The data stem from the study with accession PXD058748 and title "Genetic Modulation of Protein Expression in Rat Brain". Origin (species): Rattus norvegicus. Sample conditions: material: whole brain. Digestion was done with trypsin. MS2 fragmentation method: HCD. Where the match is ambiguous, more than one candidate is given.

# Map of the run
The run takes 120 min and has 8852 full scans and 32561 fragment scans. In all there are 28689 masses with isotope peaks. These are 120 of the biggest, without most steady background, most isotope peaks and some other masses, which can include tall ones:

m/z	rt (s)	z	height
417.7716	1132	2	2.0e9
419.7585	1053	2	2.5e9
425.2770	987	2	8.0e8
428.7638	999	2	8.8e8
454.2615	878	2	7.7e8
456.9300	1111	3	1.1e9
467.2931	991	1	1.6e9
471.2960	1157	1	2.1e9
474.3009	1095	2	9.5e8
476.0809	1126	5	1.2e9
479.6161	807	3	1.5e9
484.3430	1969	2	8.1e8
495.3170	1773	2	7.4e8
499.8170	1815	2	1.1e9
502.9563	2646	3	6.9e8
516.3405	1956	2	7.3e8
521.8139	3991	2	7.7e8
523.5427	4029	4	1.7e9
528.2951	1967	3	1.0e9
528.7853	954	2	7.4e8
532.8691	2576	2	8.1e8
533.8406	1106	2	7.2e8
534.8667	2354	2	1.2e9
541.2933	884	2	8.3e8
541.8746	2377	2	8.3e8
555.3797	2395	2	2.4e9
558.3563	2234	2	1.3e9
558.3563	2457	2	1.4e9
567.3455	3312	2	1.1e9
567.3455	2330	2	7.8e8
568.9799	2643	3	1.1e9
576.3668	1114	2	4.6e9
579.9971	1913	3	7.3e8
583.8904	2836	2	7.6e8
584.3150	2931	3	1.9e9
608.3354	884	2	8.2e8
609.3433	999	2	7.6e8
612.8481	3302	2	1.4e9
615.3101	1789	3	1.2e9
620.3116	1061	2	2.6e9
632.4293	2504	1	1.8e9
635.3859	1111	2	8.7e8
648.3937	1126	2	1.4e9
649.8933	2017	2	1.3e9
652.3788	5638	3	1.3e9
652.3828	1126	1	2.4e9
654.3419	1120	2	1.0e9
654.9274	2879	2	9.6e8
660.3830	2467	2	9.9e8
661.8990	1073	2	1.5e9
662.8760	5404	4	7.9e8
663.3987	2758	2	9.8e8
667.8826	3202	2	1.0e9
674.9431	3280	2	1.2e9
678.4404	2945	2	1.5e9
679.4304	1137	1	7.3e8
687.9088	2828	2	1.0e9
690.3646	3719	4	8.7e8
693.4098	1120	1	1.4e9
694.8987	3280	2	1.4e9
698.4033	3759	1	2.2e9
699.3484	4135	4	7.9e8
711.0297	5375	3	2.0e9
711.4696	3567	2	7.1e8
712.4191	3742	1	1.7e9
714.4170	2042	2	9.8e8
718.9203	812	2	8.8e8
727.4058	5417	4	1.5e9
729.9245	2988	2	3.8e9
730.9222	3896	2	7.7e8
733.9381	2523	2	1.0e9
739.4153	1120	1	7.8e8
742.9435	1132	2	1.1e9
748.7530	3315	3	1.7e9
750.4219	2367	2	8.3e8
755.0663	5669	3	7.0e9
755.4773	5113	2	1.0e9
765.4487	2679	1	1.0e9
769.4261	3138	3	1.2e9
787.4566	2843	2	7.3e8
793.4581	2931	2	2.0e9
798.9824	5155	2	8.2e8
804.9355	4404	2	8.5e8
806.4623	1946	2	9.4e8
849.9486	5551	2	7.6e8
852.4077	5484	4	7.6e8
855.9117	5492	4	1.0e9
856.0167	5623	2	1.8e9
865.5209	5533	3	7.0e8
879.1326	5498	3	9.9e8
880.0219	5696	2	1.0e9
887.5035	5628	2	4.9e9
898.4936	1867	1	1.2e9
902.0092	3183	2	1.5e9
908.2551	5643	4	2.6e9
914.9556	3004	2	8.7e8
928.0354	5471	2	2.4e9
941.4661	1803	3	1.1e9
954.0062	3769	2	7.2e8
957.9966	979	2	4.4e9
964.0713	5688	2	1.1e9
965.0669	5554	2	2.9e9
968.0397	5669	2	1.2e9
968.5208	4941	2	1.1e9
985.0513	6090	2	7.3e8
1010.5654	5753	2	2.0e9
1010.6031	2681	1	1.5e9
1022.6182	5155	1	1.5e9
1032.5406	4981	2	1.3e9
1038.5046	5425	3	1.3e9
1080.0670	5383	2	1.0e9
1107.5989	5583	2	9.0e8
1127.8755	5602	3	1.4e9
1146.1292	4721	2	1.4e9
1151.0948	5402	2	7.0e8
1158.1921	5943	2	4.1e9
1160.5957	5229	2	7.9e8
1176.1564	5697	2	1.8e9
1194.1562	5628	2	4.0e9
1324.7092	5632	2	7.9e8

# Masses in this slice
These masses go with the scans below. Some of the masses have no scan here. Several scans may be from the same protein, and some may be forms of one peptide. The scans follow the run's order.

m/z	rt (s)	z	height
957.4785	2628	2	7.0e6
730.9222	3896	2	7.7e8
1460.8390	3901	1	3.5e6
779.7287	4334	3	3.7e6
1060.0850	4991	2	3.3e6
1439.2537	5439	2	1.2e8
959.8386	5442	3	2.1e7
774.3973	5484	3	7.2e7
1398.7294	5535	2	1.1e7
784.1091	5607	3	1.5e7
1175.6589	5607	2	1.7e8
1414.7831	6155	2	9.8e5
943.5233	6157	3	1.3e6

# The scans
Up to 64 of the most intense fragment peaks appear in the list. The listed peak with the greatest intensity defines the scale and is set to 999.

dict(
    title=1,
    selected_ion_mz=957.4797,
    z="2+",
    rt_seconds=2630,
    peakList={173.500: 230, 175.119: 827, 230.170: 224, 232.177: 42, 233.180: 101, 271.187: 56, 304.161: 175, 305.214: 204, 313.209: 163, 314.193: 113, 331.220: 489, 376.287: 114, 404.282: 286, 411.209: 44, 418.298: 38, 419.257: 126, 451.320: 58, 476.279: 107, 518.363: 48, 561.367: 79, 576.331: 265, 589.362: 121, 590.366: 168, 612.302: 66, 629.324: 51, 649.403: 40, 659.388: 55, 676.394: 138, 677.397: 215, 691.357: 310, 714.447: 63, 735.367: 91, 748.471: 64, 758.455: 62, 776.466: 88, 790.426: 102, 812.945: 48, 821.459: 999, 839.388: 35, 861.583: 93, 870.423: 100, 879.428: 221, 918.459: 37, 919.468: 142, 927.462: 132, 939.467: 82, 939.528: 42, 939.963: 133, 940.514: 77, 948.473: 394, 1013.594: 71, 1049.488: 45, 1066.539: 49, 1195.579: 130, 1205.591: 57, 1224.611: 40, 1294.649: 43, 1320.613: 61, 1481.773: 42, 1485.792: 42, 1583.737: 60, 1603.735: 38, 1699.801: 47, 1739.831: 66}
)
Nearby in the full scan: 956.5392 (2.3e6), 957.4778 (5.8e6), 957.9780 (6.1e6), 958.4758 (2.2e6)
What each peak is: 175.119 is y1, 331.220 is y2, 612.302 is y10²⁺, 404.282 is b1, 576.331 is b3, 691.357 is b4, 790.426 is b5, 919.468 is b6, 1066.539 is b7, 1195.579 is b8, 1294.649 is b9, 1583.737 is b12, 1739.831 is b13, 870.423 is b13²⁺, 313.209 is y2-H2O, 314.193 is y2-NH3, 1205.591 is y10-H2O, 1320.613 is y11-H2O, 376.287 is a1, 948.473 is p-H2O²⁺, 305.214 is whole tag
Top candidate: [+304.2071]-VGDDVEFEVSSDRR - 99%
Source protein: Cold shock domain-containing protein E1 (Csde1, P18395)

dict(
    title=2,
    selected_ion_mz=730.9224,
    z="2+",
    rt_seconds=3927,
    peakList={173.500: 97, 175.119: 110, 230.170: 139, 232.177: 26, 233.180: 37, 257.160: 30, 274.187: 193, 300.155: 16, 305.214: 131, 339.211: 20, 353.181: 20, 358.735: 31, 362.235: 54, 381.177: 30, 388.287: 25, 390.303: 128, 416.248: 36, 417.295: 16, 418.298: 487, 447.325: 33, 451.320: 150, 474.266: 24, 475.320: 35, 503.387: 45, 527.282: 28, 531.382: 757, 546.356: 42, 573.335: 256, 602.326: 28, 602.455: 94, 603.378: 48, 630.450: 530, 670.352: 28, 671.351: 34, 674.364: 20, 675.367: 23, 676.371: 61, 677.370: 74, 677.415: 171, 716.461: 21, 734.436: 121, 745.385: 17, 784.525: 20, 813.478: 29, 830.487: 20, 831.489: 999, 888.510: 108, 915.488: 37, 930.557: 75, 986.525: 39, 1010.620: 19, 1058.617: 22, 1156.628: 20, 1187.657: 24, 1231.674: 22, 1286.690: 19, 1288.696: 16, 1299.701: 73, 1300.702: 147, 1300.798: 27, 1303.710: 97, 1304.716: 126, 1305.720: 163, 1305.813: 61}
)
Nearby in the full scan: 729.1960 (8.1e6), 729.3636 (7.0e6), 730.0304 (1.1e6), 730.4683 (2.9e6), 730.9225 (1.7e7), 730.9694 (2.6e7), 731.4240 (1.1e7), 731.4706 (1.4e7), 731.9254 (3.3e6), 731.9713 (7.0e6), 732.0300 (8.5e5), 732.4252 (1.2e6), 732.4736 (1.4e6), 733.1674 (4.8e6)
What each peak is: 175.119 is y1, 274.187 is y2, 474.266 is y4, 573.335 is y5, 745.385 is y7, 915.488 is y9, 986.525 is y10, 362.235 is b1, 475.320 is b2, 546.356 is b3, 603.378 is b4, 716.461 is b5, 888.510 is b7, 1058.617 is b9, 1187.657 is b10, 257.160 is y2-NH3, 670.352 is y6-H2O, 447.325 is a2, 305.214 is whole tag
Top candidate: [+304.2071]-GIAGLGDVAEVR - 99%
Source protein: Glycogen phosphorylase, brain form (Pygb, P53534)

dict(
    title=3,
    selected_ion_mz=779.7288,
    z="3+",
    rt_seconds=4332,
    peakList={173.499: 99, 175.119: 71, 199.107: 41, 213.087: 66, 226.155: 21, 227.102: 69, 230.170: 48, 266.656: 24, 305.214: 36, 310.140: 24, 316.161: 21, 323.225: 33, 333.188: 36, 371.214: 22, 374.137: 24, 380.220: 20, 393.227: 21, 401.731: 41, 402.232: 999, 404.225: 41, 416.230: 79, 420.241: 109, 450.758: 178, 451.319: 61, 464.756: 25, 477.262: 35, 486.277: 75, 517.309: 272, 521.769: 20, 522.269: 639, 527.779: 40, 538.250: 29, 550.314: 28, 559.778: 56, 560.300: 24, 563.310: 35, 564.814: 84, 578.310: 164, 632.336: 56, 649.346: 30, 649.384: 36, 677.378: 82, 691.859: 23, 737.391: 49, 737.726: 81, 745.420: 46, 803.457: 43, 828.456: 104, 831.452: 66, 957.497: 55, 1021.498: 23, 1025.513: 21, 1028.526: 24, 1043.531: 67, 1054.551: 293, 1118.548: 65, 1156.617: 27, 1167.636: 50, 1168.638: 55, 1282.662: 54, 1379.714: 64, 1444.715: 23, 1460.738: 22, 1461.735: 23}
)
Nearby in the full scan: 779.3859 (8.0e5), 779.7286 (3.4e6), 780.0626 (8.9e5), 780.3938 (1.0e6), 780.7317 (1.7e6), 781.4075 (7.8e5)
What each peak is: 175.119 is y1, 333.188 is y3, 404.225 is y4, 517.309 is y5, 632.336 is y6, 745.420 is y7, 1021.498 is y9, 1118.548 is y10, 559.778 is y10²⁺, 316.161 is y3-NH3, 828.456 is y8-CH4SO, 957.497 is y9-CH4SO, 1054.551 is y10-CH4SO, 527.779 is y10-CH4SO²⁺, 1167.636 is y11-CH4SO, 1282.662 is y12-CH4SO, 1379.714 is y13-CH4SO, 560.300 is b3-NH3, 305.214 is whole tag, 1168.638 is y11-CH4SO iso1
Top candidate: [+304.2071]-NGTVM[+15.9949]APDLPEM[+15.9949]LDLAGTR - 90%
Source protein: Microtubule-associated protein 2 (Map2, P15146)

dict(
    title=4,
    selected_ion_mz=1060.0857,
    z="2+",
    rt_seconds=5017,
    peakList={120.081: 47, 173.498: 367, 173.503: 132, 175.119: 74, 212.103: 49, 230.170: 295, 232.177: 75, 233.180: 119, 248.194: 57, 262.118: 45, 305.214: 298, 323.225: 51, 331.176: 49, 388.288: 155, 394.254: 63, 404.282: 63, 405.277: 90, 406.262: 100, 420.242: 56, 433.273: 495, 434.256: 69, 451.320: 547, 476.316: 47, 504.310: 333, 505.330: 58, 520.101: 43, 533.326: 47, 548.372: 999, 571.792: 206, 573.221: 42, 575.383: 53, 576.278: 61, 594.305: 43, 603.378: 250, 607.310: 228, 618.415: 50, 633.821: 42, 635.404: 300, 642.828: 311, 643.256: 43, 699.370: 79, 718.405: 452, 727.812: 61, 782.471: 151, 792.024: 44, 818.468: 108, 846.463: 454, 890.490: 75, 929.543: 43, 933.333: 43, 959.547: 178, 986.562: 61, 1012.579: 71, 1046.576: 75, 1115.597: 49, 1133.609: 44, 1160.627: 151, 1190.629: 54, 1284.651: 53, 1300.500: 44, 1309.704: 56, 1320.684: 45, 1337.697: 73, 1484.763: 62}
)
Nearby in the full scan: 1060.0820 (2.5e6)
What each peak is: 451.320 is y1, 548.372 is y2, 635.404 is y3, 782.471 is y4, 929.543 is y5, 986.562 is y6, 1160.627 is y8, 433.273 is b1, 504.310 is b2, 603.378 is b3, 718.405 is b4, 846.463 is b5, 959.547 is b6, 1046.576 is b7, 1133.609 is b8, 1190.629 is b9, 1337.697 is b10, 1484.763 is b11, 1115.597 is b8-H2O, 1320.684 is b10-NH3, 405.277 is a1, 476.316 is a2, 575.383 is a3, 818.468 is a5, 1309.704 is a10, 120.081 is Imm-F, 305.214 is whole tag
Top candidate: [+304.2071]-QAVDQISSGFFSPK[+304.2071] - 99%
Source protein: Glycogen phosphorylase, brain form (Pygb, P53534)

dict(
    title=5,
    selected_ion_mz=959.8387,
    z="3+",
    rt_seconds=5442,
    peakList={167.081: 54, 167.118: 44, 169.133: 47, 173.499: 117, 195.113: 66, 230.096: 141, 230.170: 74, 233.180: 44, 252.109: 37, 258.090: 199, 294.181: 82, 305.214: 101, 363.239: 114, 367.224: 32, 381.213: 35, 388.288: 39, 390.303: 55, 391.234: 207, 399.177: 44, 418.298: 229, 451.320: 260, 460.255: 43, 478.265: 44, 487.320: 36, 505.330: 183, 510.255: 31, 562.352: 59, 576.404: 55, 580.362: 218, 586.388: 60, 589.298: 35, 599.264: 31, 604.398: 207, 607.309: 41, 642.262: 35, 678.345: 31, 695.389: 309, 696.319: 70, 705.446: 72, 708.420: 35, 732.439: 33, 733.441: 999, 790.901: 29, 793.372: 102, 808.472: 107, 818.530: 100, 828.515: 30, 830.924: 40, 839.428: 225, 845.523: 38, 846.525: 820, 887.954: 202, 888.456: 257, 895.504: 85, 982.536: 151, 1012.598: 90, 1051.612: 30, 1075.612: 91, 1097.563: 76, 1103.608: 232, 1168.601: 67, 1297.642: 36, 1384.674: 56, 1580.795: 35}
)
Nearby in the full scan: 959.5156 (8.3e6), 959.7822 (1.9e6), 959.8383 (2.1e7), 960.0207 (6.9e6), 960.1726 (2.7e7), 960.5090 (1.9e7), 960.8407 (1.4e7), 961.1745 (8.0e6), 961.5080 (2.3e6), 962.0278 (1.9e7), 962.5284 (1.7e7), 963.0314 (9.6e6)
What each peak is: 451.320 is y1, 580.362 is y2, 695.389 is y3, 808.472 is y4, 895.504 is y5, 982.536 is y6, 1097.563 is y7, 1168.601 is y8, 1297.642 is y9, 1384.674 is y10, 1580.795 is y12, 790.901 is y12²⁺, 839.428 is y13²⁺, 887.954 is y14²⁺, 418.298 is b1, 505.330 is b2, 604.398 is b3, 733.441 is b4, 846.525 is b5, 1103.608 is b7, 562.352 is y2-H2O, 487.320 is b2-H2O, 586.388 is b3-H2O, 828.515 is b5-H2O, 390.303 is a1, 576.404 is a3, 705.446 is a4, 818.530 is a5, 1075.612 is a7, 167.118 is internal-PP-CO, 195.113 is internal-PP, 230.096 is internal-PC[+57.0215]-CO, 258.090 is internal-PC[+57.0215], 294.181 is internal-PPV, 381.213 is internal-PPVS, 391.234 is internal-PPPV, 478.265 is internal-PPPVS, 510.255 is internal-PPVSE, 599.264 is internal-PVSEAD, 607.309 is internal-PPPVSE, 305.214 is whole tag, 888.456 is y14²⁺ iso1
Top candidate: [+304.2071]-LSVEIPC[+57.0215]PPPVSEADSSIDEK[+304.2071] - 99%
Source protein: Microtubule-associated protein 2 (Map2, P15146)

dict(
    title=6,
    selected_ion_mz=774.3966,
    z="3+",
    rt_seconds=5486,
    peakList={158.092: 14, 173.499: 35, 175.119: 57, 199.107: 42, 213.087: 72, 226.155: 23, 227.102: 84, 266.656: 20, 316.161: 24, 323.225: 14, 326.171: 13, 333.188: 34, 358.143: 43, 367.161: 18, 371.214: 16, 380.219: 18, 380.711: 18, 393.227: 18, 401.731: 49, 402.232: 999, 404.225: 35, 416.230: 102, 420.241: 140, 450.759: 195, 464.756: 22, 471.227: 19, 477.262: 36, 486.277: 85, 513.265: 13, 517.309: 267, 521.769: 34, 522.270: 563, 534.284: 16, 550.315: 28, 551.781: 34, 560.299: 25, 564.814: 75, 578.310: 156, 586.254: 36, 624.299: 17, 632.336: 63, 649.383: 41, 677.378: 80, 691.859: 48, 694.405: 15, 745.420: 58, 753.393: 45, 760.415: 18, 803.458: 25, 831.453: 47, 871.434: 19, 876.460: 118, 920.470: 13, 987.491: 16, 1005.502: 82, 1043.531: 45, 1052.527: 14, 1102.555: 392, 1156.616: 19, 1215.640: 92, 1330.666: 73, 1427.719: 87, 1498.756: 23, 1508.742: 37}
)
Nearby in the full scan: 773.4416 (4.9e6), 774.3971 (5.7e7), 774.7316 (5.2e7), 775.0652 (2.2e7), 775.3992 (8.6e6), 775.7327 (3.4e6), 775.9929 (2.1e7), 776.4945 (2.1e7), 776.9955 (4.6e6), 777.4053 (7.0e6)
Compared with scan 3, this peptide measures about 16.00 Da lighter. The peaks in common include scan 3's y1, y3, y4, y5, y6 and y7. Moved by the same mass, divided by the ion's charge: scan 3's y9 to 1005.502, y10 to 1102.555, y10²⁺ to 551.781.
What each peak is: 175.119 is y1, 333.188 is y3, 404.225 is y4, 517.309 is y5, 632.336 is y6, 745.420 is y7, 876.460 is y8, 1005.502 is y9, 1102.555 is y10, 551.781 is y10²⁺, 1215.640 is y11, 1330.666 is y12, 1427.719 is y13, 1498.756 is y14, 158.092 is y1-NH3, 316.161 is y3-NH3, 987.491 is y9-H2O, 560.299 is b3-NH3, 326.171 is internal-PDL, 358.143 is internal-PEM, 471.227 is internal-LPEM, 586.254 is internal-PEMLD
Top candidate: [+304.2071]-NGTVM[+15.9949]APDLPEMLDLAGTR - 99%
Source protein: Microtubule-associated protein 2 (Map2, P15146)

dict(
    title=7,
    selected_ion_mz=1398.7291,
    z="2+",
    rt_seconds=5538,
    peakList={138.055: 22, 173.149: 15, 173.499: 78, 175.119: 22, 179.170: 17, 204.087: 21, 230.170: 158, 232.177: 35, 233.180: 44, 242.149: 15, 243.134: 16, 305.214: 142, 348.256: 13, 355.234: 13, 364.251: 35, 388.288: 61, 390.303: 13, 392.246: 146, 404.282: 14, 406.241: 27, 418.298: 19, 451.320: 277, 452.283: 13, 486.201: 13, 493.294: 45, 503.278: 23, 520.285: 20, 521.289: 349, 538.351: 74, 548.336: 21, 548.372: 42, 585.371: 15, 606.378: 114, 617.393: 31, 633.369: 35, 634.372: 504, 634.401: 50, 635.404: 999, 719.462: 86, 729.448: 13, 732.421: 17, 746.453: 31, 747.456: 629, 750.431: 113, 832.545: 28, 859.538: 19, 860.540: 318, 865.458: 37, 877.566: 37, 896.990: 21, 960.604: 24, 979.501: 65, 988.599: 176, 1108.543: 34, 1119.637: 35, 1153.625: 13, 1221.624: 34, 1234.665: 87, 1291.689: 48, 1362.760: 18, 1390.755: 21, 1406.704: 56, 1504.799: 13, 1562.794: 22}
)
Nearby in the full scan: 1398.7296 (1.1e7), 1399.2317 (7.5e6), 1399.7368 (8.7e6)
What each peak is: 451.320 is y1, 538.351 is y2, 635.404 is y3, 750.431 is y4, 865.458 is y5, 979.501 is y6, 1108.543 is y7, 1221.624 is y8, 1406.704 is y11, 1562.794 is y13, 392.246 is b1, 521.289 is b2, 634.372 is b3, 747.456 is b4, 860.540 is b5, 988.599 is b6, 1119.637 is b7, 1234.665 is b8, 1291.689 is b9, 1390.755 is b10, 1504.799 is b12, 617.393 is y3-H2O, 732.421 is y4-H2O, 503.278 is b2-H2O, 729.448 is b4-H2O, 364.251 is a1, 493.294 is a2, 606.378 is a3, 719.462 is a4, 832.545 is a5, 960.604 is a6, 1362.760 is a10, 242.149 is internal-IQ, 243.134 is internal-EL, 355.234 is internal-LIQ, 305.214 is whole tag
Top candidate: [+304.2071]-SELLIQMDGVGGALENDDPSK[+304.2071] - 99%
Source protein: Katanin p60 ATPase-containing subunit A-like 1 (Katnal1, Q5XIK7)

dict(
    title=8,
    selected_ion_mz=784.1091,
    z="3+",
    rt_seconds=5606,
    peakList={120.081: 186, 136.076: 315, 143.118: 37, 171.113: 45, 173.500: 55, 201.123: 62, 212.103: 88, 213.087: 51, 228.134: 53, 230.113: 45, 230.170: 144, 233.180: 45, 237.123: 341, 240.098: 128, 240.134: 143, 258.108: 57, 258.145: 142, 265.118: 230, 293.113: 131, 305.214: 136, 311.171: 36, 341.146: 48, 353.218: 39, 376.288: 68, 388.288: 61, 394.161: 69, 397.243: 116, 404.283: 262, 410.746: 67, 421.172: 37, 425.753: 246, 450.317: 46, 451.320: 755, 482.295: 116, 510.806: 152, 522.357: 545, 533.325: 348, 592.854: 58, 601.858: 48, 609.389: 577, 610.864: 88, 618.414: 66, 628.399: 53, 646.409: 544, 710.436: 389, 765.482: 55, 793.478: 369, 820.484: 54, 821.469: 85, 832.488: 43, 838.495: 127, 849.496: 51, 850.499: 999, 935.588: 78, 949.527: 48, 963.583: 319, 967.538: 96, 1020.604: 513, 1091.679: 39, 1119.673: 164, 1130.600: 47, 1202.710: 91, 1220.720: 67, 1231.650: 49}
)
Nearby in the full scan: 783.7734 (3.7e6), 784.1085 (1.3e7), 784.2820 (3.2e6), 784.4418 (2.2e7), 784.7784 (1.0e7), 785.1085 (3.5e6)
What each peak is: 451.320 is y1, 522.357 is y2, 609.389 is y3, 710.436 is y4, 838.495 is y5, 967.538 is y6, 1130.600 is y7, 1231.650 is y8, 404.283 is b1, 533.325 is b2, 646.409 is b3, 793.478 is b4, 850.499 is b5, 963.583 is b6, 1020.604 is b7, 1119.673 is b8, 1220.720 is b9, 820.484 is y5-H2O, 821.469 is y5-NH3, 410.746 is y5-H2O²⁺, 949.527 is y6-H2O, 628.399 is b3-H2O, 832.488 is b5-H2O, 1202.710 is b9-H2O, 376.288 is a1, 618.414 is a3, 765.482 is a4, 935.588 is a6, 1091.679 is a8, 143.118 is internal-GL-CO, 171.113 is internal-GL, 201.123 is internal-VT, 212.103 is internal-QT-H2O, 228.134 is internal-GLG, 230.113 is internal-QT, 237.123 is internal-TY-CO, 240.098 is internal-EQ-H2O, 240.134 is internal-GVT-H2O, 258.108 is internal-EQ, 258.145 is internal-GVT, 265.118 is internal-TY, 293.113 is internal-YE, 394.161 is internal-TYE, 421.172 is internal-YEQ, 120.081 is Imm-F, 136.076 is Imm-Y, 305.214 is whole tag
Top candidate: [+304.2071]-VELFGLGVTYEQTSAK[+304.2071] - 99%
Source protein: Microtubule-associated protein 2 (Map2, P15146)

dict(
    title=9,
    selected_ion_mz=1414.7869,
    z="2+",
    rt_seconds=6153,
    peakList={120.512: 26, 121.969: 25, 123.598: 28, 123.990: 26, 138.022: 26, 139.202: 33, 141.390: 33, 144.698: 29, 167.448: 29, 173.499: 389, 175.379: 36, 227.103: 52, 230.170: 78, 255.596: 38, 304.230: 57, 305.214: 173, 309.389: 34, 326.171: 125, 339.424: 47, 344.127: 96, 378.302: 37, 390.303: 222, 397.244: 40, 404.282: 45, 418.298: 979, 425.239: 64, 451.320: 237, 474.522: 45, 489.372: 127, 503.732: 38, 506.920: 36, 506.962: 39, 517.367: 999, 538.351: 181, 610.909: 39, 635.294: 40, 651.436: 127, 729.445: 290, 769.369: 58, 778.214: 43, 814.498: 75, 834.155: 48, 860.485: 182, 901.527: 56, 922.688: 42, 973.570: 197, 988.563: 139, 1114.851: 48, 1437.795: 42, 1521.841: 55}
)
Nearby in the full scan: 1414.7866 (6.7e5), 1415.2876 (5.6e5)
What each peak is: 451.320 is y1, 538.351 is y2, 651.436 is y3, 814.498 is y4, 901.527 is y5, 988.563 is y6, 418.298 is b1, 517.367 is b2, 729.445 is b4, 860.485 is b5, 973.570 is b6, 390.303 is a1, 489.372 is a2, 227.103 is internal-PE, 326.171 is internal-PEV, 344.127 is internal-PDM, 425.239 is internal-PEVV, 305.214 is whole tag
Top candidate: [+304.2071]-LVPDMIPEVVSEQVSSYLSK[+304.2071] - 99%
Source protein: Cytosolic non-specific dipeptidase (Cndp2, Q6Q0N1)

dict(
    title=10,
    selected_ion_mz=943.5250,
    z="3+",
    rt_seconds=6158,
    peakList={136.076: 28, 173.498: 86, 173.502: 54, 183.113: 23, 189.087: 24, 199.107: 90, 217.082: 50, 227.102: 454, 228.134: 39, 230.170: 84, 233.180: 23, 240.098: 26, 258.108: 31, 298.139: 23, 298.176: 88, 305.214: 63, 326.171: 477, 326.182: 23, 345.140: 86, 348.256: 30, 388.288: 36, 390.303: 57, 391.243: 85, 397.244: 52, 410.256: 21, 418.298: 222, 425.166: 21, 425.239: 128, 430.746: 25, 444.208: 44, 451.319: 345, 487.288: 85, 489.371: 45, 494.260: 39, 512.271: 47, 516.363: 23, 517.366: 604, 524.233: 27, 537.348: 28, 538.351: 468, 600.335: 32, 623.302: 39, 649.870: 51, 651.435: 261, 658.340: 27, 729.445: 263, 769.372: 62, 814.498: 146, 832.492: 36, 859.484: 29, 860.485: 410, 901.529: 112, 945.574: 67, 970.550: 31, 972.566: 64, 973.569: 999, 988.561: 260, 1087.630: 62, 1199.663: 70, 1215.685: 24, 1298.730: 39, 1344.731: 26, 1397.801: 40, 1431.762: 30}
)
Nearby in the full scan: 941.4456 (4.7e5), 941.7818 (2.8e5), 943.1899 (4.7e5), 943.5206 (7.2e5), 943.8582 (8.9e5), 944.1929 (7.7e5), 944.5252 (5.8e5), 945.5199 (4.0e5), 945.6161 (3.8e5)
Same neutral mass as scan 9, at another charge and at about the same time. The peaks in common include scan 9's b5, b6, y1, y2, y3, y4, y5 and y6.
What each peak is: 451.319 is y1, 538.351 is y2, 651.435 is y3, 814.498 is y4, 901.529 is y5, 988.561 is y6, 1087.630 is y7, 1215.685 is y8, 1344.731 is y9, 1431.762 is y10, 418.298 is b1, 517.366 is b2, 729.445 is b4, 860.485 is b5, 973.569 is b6, 1199.663 is b8, 1298.730 is b9, 1397.801 is b10, 970.550 is y6-H2O, 390.303 is a1, 489.371 is a2, 832.492 is a5, 945.574 is a6, 189.087 is internal-SE-CO, 199.107 is internal-PE-CO, 217.082 is internal-SE, 227.102 is internal-PE, 228.134 is internal-QV, 240.098 is internal-EQ-H2O, 258.108 is internal-EQ, 326.171 is internal-PEV, 345.140 is internal-SEQ, 425.239 is internal-PEVV, 444.208 is internal-VSEQ, 512.271 is internal-PEVVS, 136.076 is Imm-Y, 305.214 is whole tag
Top candidate: [+304.2071]-LVPDMIPEVVSEQVSSYLSK[+304.2071] - 99%
Source protein: Cytosolic non-specific dipeptidase (Cndp2, Q6Q0N1)

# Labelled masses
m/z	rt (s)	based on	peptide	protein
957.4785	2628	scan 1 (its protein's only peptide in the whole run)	[+304.2071]-VGDDVEFEVSSDRR	Csde1 (rests on one peptide)
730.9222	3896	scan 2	[+304.2071]-GIAGLGDVAEVR	Pygb
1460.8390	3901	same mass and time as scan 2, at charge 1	[+304.2071]-GIAGLGDVAEVR	Pygb
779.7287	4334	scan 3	[+304.2071]-NGTVM[+15.9949]APDLPEM[+15.9949]LDLAGTR	Map2
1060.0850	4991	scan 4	[+304.2071]-QAVDQISSGFFSPK[+304.2071]	Pygb
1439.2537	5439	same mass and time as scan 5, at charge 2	[+304.2071]-LSVEIPC[+57.0215]PPPVSEADSSIDEK[+304.2071]	Map2
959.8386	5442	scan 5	[+304.2071]-LSVEIPC[+57.0215]PPPVSEADSSIDEK[+304.2071]	Map2
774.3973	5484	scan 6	[+304.2071]-NGTVM[+15.9949]APDLPEMLDLAGTR	Map2
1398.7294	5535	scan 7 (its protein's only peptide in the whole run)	[+304.2071]-SELLIQMDGVGGALENDDPSK[+304.2071]	Katnal1 (rests on one peptide)
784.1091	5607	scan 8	[+304.2071]-VELFGLGVTYEQTSAK[+304.2071]	Map2
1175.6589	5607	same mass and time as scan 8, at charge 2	[+304.2071]-VELFGLGVTYEQTSAK[+304.2071]	Map2
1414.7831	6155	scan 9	[+304.2071]-LVPDMIPEVVSEQVSSYLSK[+304.2071]	Cndp2
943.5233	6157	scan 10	[+304.2071]-LVPDMIPEVVSEQVSSYLSK[+304.2071]	Cndp2

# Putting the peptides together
- Scans 2 and 4: 2 peptides of Glycogen phosphorylase, brain form (Pygb, P53534). These scans cover residues 18-29 and 741-754 of its 838 residues.
- Scans 3, 5, 6 and 8: 3 peptides of Microtubule-associated protein 2 (Map2, P15146). These scans cover residues 802-820, 990-1005 and 1176-1196 of its 1861 residues.